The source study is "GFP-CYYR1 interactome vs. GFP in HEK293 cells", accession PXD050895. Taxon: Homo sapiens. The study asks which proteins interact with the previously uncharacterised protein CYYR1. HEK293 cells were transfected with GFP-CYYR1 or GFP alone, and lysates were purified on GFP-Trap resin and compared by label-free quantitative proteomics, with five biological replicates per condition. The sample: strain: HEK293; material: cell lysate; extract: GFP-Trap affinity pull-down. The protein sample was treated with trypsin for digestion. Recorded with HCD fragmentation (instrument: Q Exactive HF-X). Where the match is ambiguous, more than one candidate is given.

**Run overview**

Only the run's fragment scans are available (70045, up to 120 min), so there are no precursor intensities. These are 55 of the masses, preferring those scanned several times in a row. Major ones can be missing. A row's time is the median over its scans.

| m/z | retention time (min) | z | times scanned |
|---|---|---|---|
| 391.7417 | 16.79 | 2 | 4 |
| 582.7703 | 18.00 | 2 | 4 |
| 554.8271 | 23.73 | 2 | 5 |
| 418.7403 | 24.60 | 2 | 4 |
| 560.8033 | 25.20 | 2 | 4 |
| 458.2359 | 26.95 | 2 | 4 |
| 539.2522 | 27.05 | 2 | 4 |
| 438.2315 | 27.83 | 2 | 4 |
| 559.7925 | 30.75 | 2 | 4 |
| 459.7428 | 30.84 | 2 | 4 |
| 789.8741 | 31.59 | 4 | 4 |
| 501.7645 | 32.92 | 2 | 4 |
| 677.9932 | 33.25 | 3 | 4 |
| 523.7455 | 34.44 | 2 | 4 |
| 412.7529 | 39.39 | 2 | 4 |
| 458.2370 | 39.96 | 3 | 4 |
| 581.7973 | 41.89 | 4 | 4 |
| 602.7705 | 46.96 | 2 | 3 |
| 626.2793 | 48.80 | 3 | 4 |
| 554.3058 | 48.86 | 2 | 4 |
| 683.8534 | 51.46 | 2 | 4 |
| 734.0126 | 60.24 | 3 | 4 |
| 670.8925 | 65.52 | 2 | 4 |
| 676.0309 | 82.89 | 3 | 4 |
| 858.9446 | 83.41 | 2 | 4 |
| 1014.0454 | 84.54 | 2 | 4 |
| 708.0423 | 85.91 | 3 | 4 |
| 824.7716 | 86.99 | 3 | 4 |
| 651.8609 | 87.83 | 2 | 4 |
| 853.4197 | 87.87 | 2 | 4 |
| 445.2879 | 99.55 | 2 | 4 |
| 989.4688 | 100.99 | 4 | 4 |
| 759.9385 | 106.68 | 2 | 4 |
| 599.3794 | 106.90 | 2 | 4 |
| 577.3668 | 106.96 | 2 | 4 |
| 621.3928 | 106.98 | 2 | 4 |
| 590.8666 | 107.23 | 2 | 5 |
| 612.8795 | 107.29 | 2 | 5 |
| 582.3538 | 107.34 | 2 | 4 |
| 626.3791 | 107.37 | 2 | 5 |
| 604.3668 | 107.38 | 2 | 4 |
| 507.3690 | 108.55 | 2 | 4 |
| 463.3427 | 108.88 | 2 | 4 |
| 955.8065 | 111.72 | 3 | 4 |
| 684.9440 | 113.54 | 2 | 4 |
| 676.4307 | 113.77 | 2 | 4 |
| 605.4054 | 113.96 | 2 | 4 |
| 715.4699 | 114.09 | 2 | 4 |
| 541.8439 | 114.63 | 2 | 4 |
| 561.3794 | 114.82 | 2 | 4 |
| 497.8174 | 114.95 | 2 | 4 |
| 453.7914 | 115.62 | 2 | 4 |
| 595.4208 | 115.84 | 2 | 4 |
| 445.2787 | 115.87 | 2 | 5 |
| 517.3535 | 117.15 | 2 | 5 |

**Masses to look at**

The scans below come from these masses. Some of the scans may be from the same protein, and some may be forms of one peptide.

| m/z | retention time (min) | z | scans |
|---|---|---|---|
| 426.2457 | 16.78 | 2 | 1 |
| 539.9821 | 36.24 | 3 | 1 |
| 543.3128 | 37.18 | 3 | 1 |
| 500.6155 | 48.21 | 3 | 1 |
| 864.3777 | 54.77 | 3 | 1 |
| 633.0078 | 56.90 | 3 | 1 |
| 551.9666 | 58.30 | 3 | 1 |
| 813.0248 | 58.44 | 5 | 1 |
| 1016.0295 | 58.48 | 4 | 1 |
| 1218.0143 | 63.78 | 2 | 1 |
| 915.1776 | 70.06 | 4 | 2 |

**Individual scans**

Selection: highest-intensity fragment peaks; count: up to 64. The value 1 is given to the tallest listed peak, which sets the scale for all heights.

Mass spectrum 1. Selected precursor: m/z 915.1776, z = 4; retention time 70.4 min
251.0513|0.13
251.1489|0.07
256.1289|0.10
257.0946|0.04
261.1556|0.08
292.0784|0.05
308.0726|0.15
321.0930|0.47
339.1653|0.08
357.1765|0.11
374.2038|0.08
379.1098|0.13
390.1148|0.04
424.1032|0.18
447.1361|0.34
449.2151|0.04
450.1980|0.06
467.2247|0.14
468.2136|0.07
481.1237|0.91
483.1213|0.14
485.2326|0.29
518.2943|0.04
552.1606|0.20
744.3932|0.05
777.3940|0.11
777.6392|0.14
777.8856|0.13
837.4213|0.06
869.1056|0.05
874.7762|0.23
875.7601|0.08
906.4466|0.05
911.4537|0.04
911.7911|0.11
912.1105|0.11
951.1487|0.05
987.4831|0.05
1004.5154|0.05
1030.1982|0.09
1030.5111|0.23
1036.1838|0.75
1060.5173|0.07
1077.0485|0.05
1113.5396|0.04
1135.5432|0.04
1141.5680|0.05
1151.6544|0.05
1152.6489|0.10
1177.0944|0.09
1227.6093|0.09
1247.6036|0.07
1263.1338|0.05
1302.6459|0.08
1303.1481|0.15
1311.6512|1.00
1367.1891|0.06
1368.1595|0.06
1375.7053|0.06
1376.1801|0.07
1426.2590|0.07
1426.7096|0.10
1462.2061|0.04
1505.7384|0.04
Candidates, best first:
1. [Acetyl]-M[Oxidation]MCGAPSATQPATAETQHIADQVRSQLEEKENK [50%]
2. [Acetyl]-MM[Oxidation]CGAPSATQPATAETQHIADQVRSQLEEKENK [45%]
Too few site-determining ions to place the modification firmly.
Peak assignments (best match):
1311.6512 y(23)++
481.1237 b(4)
1036.1838 y(28)+++
321.0930 b(2)
485.2326 int. PSATQ
874.7762 y(23)+++
552.1606 b(5)
424.1032 b(3)
1303.1481 y(23)-NH3++
357.1765 int. PSAT
256.1289 int. APS
1227.6093 y(21)++
1177.0944 y(20)++
1302.6459 y(23)-H2O++
261.1556 y(2)
251.1489 int. HI
1367.1891 y(24)-NH3++
837.4213 y(14)++
951.1487 y(25)+++
744.3932 y(12)++
1141.5680 y(19)++
1077.0485 y(18)++
1263.1338 y(22)++
292.0784 int. MCG
518.2943 y(4)
257.0946 b(2)-CH4SO

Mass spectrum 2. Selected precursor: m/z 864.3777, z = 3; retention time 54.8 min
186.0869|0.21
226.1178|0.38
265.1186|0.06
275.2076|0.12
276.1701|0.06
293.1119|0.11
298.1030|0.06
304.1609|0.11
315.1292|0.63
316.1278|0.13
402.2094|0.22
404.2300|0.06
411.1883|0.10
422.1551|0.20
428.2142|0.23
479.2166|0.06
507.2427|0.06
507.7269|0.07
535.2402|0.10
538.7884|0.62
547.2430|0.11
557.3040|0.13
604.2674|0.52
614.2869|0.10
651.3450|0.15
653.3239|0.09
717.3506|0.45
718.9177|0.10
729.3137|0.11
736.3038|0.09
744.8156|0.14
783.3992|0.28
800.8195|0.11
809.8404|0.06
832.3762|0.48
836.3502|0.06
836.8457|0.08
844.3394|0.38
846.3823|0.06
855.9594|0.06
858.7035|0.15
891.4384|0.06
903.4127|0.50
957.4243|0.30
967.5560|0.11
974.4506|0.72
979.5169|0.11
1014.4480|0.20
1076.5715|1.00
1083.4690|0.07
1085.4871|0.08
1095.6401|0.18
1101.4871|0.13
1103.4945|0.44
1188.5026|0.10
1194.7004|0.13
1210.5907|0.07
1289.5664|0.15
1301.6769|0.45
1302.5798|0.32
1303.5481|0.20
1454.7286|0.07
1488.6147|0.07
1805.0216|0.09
Candidates, best first:
1. RSASPDDDLGSSNWEAADLGNEER [99%]
Peak assignments:
974.4506 y(9)
604.2674 y(5)
903.4127 y(8)
832.3762 y(7)
717.3506 y(6)
1103.4945 y(10)
844.3394 b(8)
957.4243 b(9)
402.2094 b(4)
1014.4480 b(10)
1289.5664 y(11)
858.7035 precursor-NH3+++
744.8156 b(14)++
1101.4871 b(11)
316.1278 int. WE
729.3137 b(7)
547.2430 y(4)
800.8195 b(15)-NH3++
304.1609 y(2)
614.2869 b(6)
1188.5026 b(12)
736.3038 b(14)-NH3++
1085.4871 y(10)-H2O
836.8457 b(16)-NH3++ 13C
507.7269 b(10)++
1083.4690 b(11)-H2O
836.3502 b(16)-NH3++
479.2166 b(9)++
265.1186 y(4)-H2O++
Probable co-eluting peptide: ANELPQPPVPEPANAGK, charge 2, m/z 864.95; its peaks: b(2) 186.0869, b(3) 315.1292, b(4) 428.2142, y(6) 557.3040, b(6) 653.3239, y(8) 783.3992, y(10) 979.5169, y(11) 1076.5715, y(13) 1301.6769, b(14) 1454.7286

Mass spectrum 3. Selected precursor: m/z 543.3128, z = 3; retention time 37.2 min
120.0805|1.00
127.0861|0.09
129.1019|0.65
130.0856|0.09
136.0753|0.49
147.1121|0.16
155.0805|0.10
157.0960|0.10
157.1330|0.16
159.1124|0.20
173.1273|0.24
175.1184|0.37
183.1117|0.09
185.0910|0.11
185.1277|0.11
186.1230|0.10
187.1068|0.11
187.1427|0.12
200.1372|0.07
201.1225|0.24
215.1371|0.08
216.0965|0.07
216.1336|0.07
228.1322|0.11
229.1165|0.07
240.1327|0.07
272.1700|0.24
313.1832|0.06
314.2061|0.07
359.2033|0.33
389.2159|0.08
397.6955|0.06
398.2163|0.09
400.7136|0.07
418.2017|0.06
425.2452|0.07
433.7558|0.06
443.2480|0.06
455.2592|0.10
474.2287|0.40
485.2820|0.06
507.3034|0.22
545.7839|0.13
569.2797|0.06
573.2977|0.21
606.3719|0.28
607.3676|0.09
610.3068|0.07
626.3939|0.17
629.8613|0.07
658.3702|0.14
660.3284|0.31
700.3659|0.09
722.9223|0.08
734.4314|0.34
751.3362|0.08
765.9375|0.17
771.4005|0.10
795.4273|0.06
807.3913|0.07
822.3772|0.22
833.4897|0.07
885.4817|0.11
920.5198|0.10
Candidates, best first:
1. PSKGPLQSVQVFGRK [99%]
Peak assignments:
120.0805 F immonium
129.1019 y(1)-H2O
734.4314 y(6)
359.2033 y(6)-NH3++
606.3719 y(5)
507.3034 y(4)
765.9375 y(14)++
147.1121 y(1)
658.3702 y(12)++
185.0910 b(2)
920.5198 y(8)
157.0960 b(3)++
398.2163 b(8)++
130.0856 y(1)-NH3
389.2159 b(8)-H2O++
833.4897 y(7)
629.8613 y(11)++
313.1832 b(3)
795.4273 b(8)

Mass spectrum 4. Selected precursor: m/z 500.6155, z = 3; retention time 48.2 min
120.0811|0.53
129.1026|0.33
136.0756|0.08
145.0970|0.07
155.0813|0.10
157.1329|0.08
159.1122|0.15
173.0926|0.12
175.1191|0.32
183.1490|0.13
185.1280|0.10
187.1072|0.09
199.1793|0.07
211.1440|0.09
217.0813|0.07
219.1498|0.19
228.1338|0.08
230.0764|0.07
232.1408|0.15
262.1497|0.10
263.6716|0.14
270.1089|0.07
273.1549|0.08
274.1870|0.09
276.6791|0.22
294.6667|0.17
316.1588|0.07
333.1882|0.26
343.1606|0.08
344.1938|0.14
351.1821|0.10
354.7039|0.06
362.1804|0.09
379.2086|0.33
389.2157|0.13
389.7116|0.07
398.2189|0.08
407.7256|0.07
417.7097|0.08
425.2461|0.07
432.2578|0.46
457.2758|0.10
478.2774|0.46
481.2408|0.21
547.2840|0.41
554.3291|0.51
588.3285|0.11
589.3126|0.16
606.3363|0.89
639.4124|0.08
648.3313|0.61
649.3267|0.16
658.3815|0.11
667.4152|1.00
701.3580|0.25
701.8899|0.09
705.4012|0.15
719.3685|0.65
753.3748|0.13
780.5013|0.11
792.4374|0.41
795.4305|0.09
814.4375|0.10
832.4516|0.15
Against scan 3, this peptide measures about 128.09 Da lighter. Recurring here: that scan's b(8) and b(8)++. Moved by the same mass: scan 3's y(4) to 379.2086 (y(3) here), y(5) to 478.2774 (y(4) here), y(6) to 606.3363 (y(5) here), y(7) to 705.4012 (y(6) here), y(8) to 792.4374 (y(7) here).
Candidates, best first:
1. PSKGPLQSVQVFGR [99%]
Peak assignments:
606.3363 y(5)
120.0811 F immonium
478.2774 y(4)
792.4374 y(7)
379.2086 y(3)
175.1191 y(1)
589.3126 y(5)-NH3
705.4012 y(6)
232.1408 y(2)
389.2157 b(8)-H2O++
658.3815 y(12)++
701.8899 y(13)++
795.4305 b(8)
362.1804 y(3)-NH3
398.2189 b(8)++
389.7116 b(8)-NH3++
354.7039 b(7)++
Probable co-eluting peptide: SGKAPILIATDVASR, charge 3, m/z 500.29; its peaks: y(2) 262.1497, b(3) 273.1549, y(3) 333.1882, b(4) 344.1938, y(4) 432.2578, y(5) 547.2840, b(6) 554.3291, y(6) 648.3313, b(7) 667.4152, y(7) 719.3685, b(8) 780.5013, y(8) 832.4516

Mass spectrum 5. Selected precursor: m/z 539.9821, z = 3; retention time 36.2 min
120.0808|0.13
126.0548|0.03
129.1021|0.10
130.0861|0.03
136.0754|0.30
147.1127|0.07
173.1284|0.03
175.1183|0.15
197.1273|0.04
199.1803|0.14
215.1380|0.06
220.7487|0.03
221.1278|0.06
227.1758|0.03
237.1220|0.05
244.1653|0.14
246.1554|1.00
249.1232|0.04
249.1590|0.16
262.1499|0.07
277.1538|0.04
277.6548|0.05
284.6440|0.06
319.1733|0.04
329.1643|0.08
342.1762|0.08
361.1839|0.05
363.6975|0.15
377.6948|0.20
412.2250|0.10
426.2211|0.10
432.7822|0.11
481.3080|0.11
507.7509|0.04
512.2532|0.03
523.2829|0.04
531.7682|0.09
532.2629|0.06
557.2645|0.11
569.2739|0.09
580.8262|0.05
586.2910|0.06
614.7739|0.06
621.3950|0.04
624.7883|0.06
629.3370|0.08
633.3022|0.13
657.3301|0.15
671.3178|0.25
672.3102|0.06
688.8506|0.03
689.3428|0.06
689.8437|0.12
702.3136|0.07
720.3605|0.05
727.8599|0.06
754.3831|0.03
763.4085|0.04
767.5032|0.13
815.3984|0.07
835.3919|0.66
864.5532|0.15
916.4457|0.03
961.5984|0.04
Candidates, best first:
1. RGDKEAPPPVLLTPK [99%]
Peak assignments:
377.6948 b(7)++
864.5532 y(8)
657.3301 b(6)
244.1653 y(2)
767.5032 y(7)
481.3080 y(9)++
432.7822 y(8)++
129.1021 y(1)-H2O
426.2211 b(8)++
569.2739 b(5)-NH3
329.1643 b(6)++
629.3370 a(6)
147.1127 y(1)
586.2910 b(5)
284.6440 b(5)-H2O++
580.8262 b(11)++
621.3950 int. PPVLLT
961.5984 y(9)
754.3831 b(7)
130.0861 y(1)-NH3

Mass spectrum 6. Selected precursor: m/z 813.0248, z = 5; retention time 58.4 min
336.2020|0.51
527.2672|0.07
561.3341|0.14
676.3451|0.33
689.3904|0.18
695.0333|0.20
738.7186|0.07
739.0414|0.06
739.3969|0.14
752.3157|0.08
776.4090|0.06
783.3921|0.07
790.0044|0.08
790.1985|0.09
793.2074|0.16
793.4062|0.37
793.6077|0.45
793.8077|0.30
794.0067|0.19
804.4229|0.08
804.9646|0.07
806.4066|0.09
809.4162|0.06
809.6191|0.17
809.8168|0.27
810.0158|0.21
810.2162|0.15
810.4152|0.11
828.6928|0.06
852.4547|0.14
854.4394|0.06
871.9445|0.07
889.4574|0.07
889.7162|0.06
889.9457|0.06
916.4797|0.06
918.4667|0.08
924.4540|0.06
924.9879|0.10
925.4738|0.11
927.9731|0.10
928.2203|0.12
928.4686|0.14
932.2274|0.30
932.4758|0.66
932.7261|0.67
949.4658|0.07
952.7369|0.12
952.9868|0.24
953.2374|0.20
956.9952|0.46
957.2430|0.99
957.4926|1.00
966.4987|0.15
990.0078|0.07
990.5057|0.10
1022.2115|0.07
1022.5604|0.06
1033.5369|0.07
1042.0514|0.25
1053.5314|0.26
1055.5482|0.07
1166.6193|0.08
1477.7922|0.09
Candidates, best first:
1. VHVGDEDFVHLRVFQSLPHENKPLTLSNYQTNKAK [90%]
Peak assignments:
336.2020 b(3)
793.6077 y(34)^5 13C2
793.4062 y(34)^5 13C
793.8077 y(34)^5 13C3
809.8168 precursor-NH3^5 13C
1053.5314 y(9)
1042.0514 y(18)++
810.0158 precursor-NH3^5 13C2
695.0333 y(18)+++
689.3904 y(6)
809.6191 precursor-NH3^5
793.2074 y(34)^5
966.4987 y(8)
810.2162 precursor-NH3^5 13C3
852.4547 y(7)
739.3969 y(13)++
561.3341 y(5)
924.9879 y(16)++
990.5057 b(17)++ 13C
1477.7922 y(13)
752.3157 b(7)
1166.6193 y(10)
804.4229 y(21)+++
949.4658 y(8)-NH3
1033.5369 y(18)-NH3++
527.2672 y(9)++
990.0078 b(17)++
924.4540 b(16)-H2O++
889.9457 b(15)++
809.4162 precursor-H2O^5
916.4797 y(16)-NH3++

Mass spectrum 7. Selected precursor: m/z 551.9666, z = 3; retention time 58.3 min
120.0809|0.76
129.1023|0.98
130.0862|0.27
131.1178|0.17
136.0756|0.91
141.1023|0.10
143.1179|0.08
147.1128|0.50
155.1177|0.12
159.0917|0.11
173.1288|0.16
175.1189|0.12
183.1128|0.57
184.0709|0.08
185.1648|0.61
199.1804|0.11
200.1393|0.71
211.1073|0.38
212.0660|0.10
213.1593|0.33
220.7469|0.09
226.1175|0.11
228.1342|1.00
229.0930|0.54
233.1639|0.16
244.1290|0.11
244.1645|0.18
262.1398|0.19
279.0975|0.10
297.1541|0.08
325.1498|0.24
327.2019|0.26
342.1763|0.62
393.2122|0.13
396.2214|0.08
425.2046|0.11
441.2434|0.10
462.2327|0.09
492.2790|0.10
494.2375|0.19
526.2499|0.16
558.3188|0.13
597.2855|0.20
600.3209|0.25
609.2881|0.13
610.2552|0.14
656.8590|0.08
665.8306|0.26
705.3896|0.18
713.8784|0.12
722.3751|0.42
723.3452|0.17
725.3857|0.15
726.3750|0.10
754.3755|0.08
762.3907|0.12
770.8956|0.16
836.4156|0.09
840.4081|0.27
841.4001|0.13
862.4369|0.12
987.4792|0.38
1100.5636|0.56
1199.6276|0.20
Candidates, best first:
1. LNNLVLFDKATYDK [99%]
Peak assignments:
228.1342 b(2)
129.1023 y(1)-H2O
136.0756 Y immonium
120.0809 F immonium
200.1393 a(2)
342.1763 b(3)
185.1648 int. LV-CO
1100.5636 y(9)
229.0930 int. NN
147.1128 y(1)
211.1073 b(2)-NH3
987.4792 y(8)
213.1593 int. LV
840.4081 y(7)
130.0862 y(1)-NH3
327.2019 int. NLV
600.3209 y(10)++
325.1498 b(3)-NH3
1199.6276 y(10)
597.2855 y(5)
262.1398 y(2)
494.2375 y(8)++
770.8956 y(13)++
526.2499 y(4)
725.3857 y(6)
762.3907 y(13)-NH3++
713.8784 y(12)++
244.1290 y(2)-H2O
425.2046 y(3)
441.2434 int. NNLV
279.0975 int. YD
462.2327 int. FDKA
656.8590 y(11)++

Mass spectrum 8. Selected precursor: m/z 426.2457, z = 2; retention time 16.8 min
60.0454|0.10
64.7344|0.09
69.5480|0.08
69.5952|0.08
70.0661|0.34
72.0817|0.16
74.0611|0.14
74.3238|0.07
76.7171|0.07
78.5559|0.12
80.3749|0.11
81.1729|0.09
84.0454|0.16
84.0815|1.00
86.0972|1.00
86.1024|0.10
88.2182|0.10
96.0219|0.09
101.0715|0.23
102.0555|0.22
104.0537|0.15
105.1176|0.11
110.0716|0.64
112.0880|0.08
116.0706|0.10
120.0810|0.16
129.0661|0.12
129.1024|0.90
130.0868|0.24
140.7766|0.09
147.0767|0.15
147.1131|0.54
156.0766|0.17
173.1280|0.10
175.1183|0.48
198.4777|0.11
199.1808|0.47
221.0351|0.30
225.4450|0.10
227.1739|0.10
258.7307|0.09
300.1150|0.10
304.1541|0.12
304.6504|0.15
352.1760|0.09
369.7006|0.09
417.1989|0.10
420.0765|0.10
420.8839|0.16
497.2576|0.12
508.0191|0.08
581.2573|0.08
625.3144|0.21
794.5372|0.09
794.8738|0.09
Candidates, best first: unknown

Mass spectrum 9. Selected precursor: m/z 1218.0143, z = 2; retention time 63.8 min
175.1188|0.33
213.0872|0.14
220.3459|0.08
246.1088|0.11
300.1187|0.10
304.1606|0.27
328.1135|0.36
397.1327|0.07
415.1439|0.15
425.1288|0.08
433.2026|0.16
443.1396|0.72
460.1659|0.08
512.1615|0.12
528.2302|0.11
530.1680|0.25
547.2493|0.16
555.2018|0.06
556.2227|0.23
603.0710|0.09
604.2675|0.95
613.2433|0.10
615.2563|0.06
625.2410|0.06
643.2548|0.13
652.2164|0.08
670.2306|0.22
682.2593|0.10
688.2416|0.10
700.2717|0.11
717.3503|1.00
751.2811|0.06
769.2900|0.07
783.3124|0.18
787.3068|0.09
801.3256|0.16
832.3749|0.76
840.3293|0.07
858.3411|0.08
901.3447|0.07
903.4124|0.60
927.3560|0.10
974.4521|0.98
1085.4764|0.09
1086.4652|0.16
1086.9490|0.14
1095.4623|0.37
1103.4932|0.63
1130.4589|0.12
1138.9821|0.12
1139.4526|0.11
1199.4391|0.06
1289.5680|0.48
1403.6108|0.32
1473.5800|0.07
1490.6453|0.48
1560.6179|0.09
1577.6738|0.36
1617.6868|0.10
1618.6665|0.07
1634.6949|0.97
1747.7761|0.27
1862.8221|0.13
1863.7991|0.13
Relative to scan 2, this peptide measures about 156.10 Da lighter. Shared peaks include scan 2's y(4), y(5), y(6), y(7), y(8), y(9), y(10) and y(11). Shifted by that mass: scan 2's b(4) to 246.1088 (b(3) here), b(8) to 688.2416 (b(7) here), b(9) to 801.3256 (b(8) here), b(10) to 858.3411 (b(9) here).
Candidates, best first:
1. SASPDDDLGSSNWEAADLGNEER [99%]
Peak assignments:
717.3503 y(6)
974.4521 y(9)
1634.6949 y(15)
604.2675 y(5)
832.3749 y(7)
443.1396 int. PDDD
1103.4932 y(10)
903.4124 y(8)
1289.5680 y(11)
1490.6453 y(13)
1095.4623 y(20)++
1577.6738 y(14)
328.1135 int. PDD
175.1188 y(1)
1403.6108 y(12)
304.1606 y(2)
1747.7761 y(16)
556.2227 int. PDDDL
670.2306 b(7)-H2O
783.3124 b(8)-H2O
547.2493 y(4)
801.3256 b(8)
433.2026 y(3)
1086.4652 y(10)-NH3
415.1439 int. SPDD
213.0872 int. PD
1086.9490 y(20)-NH3++
1862.8221 y(17)
1138.9821 y(21)++
1130.4589 y(21)-NH3++
246.1088 b(3)
1617.6868 y(15)-NH3
688.2416 b(7)
300.1187 int. SPD
927.3560 b(10)-H2O
613.2433 int. PDDDLG
1085.4764 y(10)-H2O
858.3411 b(9)
840.3293 b(9)-H2O
555.2018 b(6)-H2O

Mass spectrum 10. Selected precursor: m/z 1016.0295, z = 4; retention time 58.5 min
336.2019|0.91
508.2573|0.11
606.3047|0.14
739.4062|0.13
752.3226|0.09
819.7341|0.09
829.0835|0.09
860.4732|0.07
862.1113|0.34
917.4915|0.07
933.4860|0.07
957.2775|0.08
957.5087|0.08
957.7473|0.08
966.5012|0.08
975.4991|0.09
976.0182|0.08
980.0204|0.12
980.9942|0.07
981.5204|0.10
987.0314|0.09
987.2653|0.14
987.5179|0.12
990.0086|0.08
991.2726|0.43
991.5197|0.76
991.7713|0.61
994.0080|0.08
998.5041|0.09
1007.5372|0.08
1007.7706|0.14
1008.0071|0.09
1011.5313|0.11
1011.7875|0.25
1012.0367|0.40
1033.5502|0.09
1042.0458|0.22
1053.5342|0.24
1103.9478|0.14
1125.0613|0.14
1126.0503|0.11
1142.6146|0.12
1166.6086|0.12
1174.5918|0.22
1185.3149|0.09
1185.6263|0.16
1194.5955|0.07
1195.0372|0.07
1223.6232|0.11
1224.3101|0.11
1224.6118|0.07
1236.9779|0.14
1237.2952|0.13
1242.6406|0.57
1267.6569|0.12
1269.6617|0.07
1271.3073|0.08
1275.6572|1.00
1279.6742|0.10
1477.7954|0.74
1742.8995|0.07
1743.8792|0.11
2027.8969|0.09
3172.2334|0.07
The same neutral mass as scan 6, at another charge and at about the same time. Shared peaks include that scan's b(7), b(17)++, y(8), y(9), y(10), y(13), y(13)++ and y(18)++.
Candidates, best first:
1. VHVGDEDFVHLRVFQSLPHENKPLTLSNYQTNKAK [90%]
Peak assignments:
1275.6572 y(33)+++
336.2019 b(3)
1477.7954 y(13)
1242.6406 y(32)+++
1012.0367 precursor-NH3++++ 13C
862.1113 b(22)+++
1011.7875 precursor-NH3++++
1053.5342 y(9)
1042.0458 y(18)++
1103.9478 y(28)+++
739.4062 y(13)++
1267.6569 y(11)
1166.6086 y(10)
1223.6232 y(31)+++
508.2573 b(5)
1011.5313 precursor-H2O++++
1279.6742 y(22)++
1033.5502 y(18)-NH3++
752.3226 b(7)
990.0086 b(17)++
966.5012 y(8)
860.4732 y(15)++
980.9942 b(17)-H2O++
933.4860 b(16)++

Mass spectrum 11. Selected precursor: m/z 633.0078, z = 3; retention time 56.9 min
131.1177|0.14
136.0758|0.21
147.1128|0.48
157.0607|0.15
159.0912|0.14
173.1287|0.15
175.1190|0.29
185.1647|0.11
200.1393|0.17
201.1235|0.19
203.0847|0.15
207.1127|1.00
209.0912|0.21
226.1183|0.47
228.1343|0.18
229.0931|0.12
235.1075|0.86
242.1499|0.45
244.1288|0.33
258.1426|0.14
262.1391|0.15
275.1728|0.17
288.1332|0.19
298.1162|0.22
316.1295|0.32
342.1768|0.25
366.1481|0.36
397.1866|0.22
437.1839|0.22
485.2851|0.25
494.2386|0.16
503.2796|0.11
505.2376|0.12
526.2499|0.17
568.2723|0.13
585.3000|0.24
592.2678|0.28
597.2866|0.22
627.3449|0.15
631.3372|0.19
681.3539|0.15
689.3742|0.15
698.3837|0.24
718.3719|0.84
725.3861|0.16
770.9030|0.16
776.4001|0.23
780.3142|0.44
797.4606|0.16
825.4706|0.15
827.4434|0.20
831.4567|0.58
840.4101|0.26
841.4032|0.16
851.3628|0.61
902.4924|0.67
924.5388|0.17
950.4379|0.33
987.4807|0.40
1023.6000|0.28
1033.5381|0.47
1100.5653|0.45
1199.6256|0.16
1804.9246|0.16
Relative to scan 7, this peptide measures about 243.12 Da heavier. Shared peaks include that scan's y(5), y(6), y(7), y(8), y(8)++, y(9), y(10) and y(13)++. Shifted by that mass: scan 7's b(3) to 585.3000 (b(5) here).
Candidates, best first:
1. DKLNNLVLFDKATYDK [99%]
Peak assignments:
147.1128 y(1)
226.1183 b(2)-H2O
1100.5653 y(9)
987.4807 y(8)
244.1288 b(2)
840.4101 y(7)
342.1768 int. LNN
585.3000 b(5)
698.3837 b(6)
597.2866 y(5)
136.0758 Y immonium
827.4434 y(14)++
526.2499 y(4)
797.4606 b(7)
770.9030 y(13)++
725.3861 y(6)
494.2386 y(8)++
1199.6256 y(10)
262.1391 y(2)
681.3539 b(6)-NH3
568.2723 b(5)-NH3

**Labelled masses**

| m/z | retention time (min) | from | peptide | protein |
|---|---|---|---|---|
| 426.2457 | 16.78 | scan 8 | not assigned | - |
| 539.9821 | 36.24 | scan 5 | RGDKEAPPPVLLTPK | PRRC2A |
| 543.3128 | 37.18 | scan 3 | PSKGPLQSVQVFGRK | RPS16 |
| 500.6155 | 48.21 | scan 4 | PSKGPLQSVQVFGR | RPS16 |
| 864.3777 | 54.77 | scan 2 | RSASPDDDLGSSNWEAADLGNEER | SMAP |
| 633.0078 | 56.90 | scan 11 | DKLNNLVLFDKATYDK | RPS25 |
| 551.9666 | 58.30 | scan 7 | LNNLVLFDKATYDK | RPS25 |
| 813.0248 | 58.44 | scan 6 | VHVGDEDFVHLRVFQSLPHENKPLTLSNYQTNKAK | CSTB |
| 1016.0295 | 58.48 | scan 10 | VHVGDEDFVHLRVFQSLPHENKPLTLSNYQTNKAK | CSTB |
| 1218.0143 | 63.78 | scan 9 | SASPDDDLGSSNWEAADLGNEER | SMAP |
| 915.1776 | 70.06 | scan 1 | [Acetyl]-M[Oxidation]MCGAPSATQPATAETQHIADQVRSQLEEKENK (site uncertain) | CSTB |

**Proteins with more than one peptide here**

- Scans 1, 6 and 10: 2 peptides of Cystatin-B (CSTB, P04080). These scans cover residues 1-33 and 57-91 of its 98 residues.
- Scans 2 and 9: 2 peptides of Small acidic protein (SMAP, O00193). These scans cover residues 14-37 of its 183 residues.
- Scans 3 and 4: 2 peptides of Small ribosomal subunit protein uS9 (RPS16, P62249). These scans cover residues 2-16 of its 146 residues.
- Scans 7 and 11: 2 peptides of Small ribosomal subunit protein eS25 (RPS25, P62851). These scans cover residues 42-57 of its 125 residues.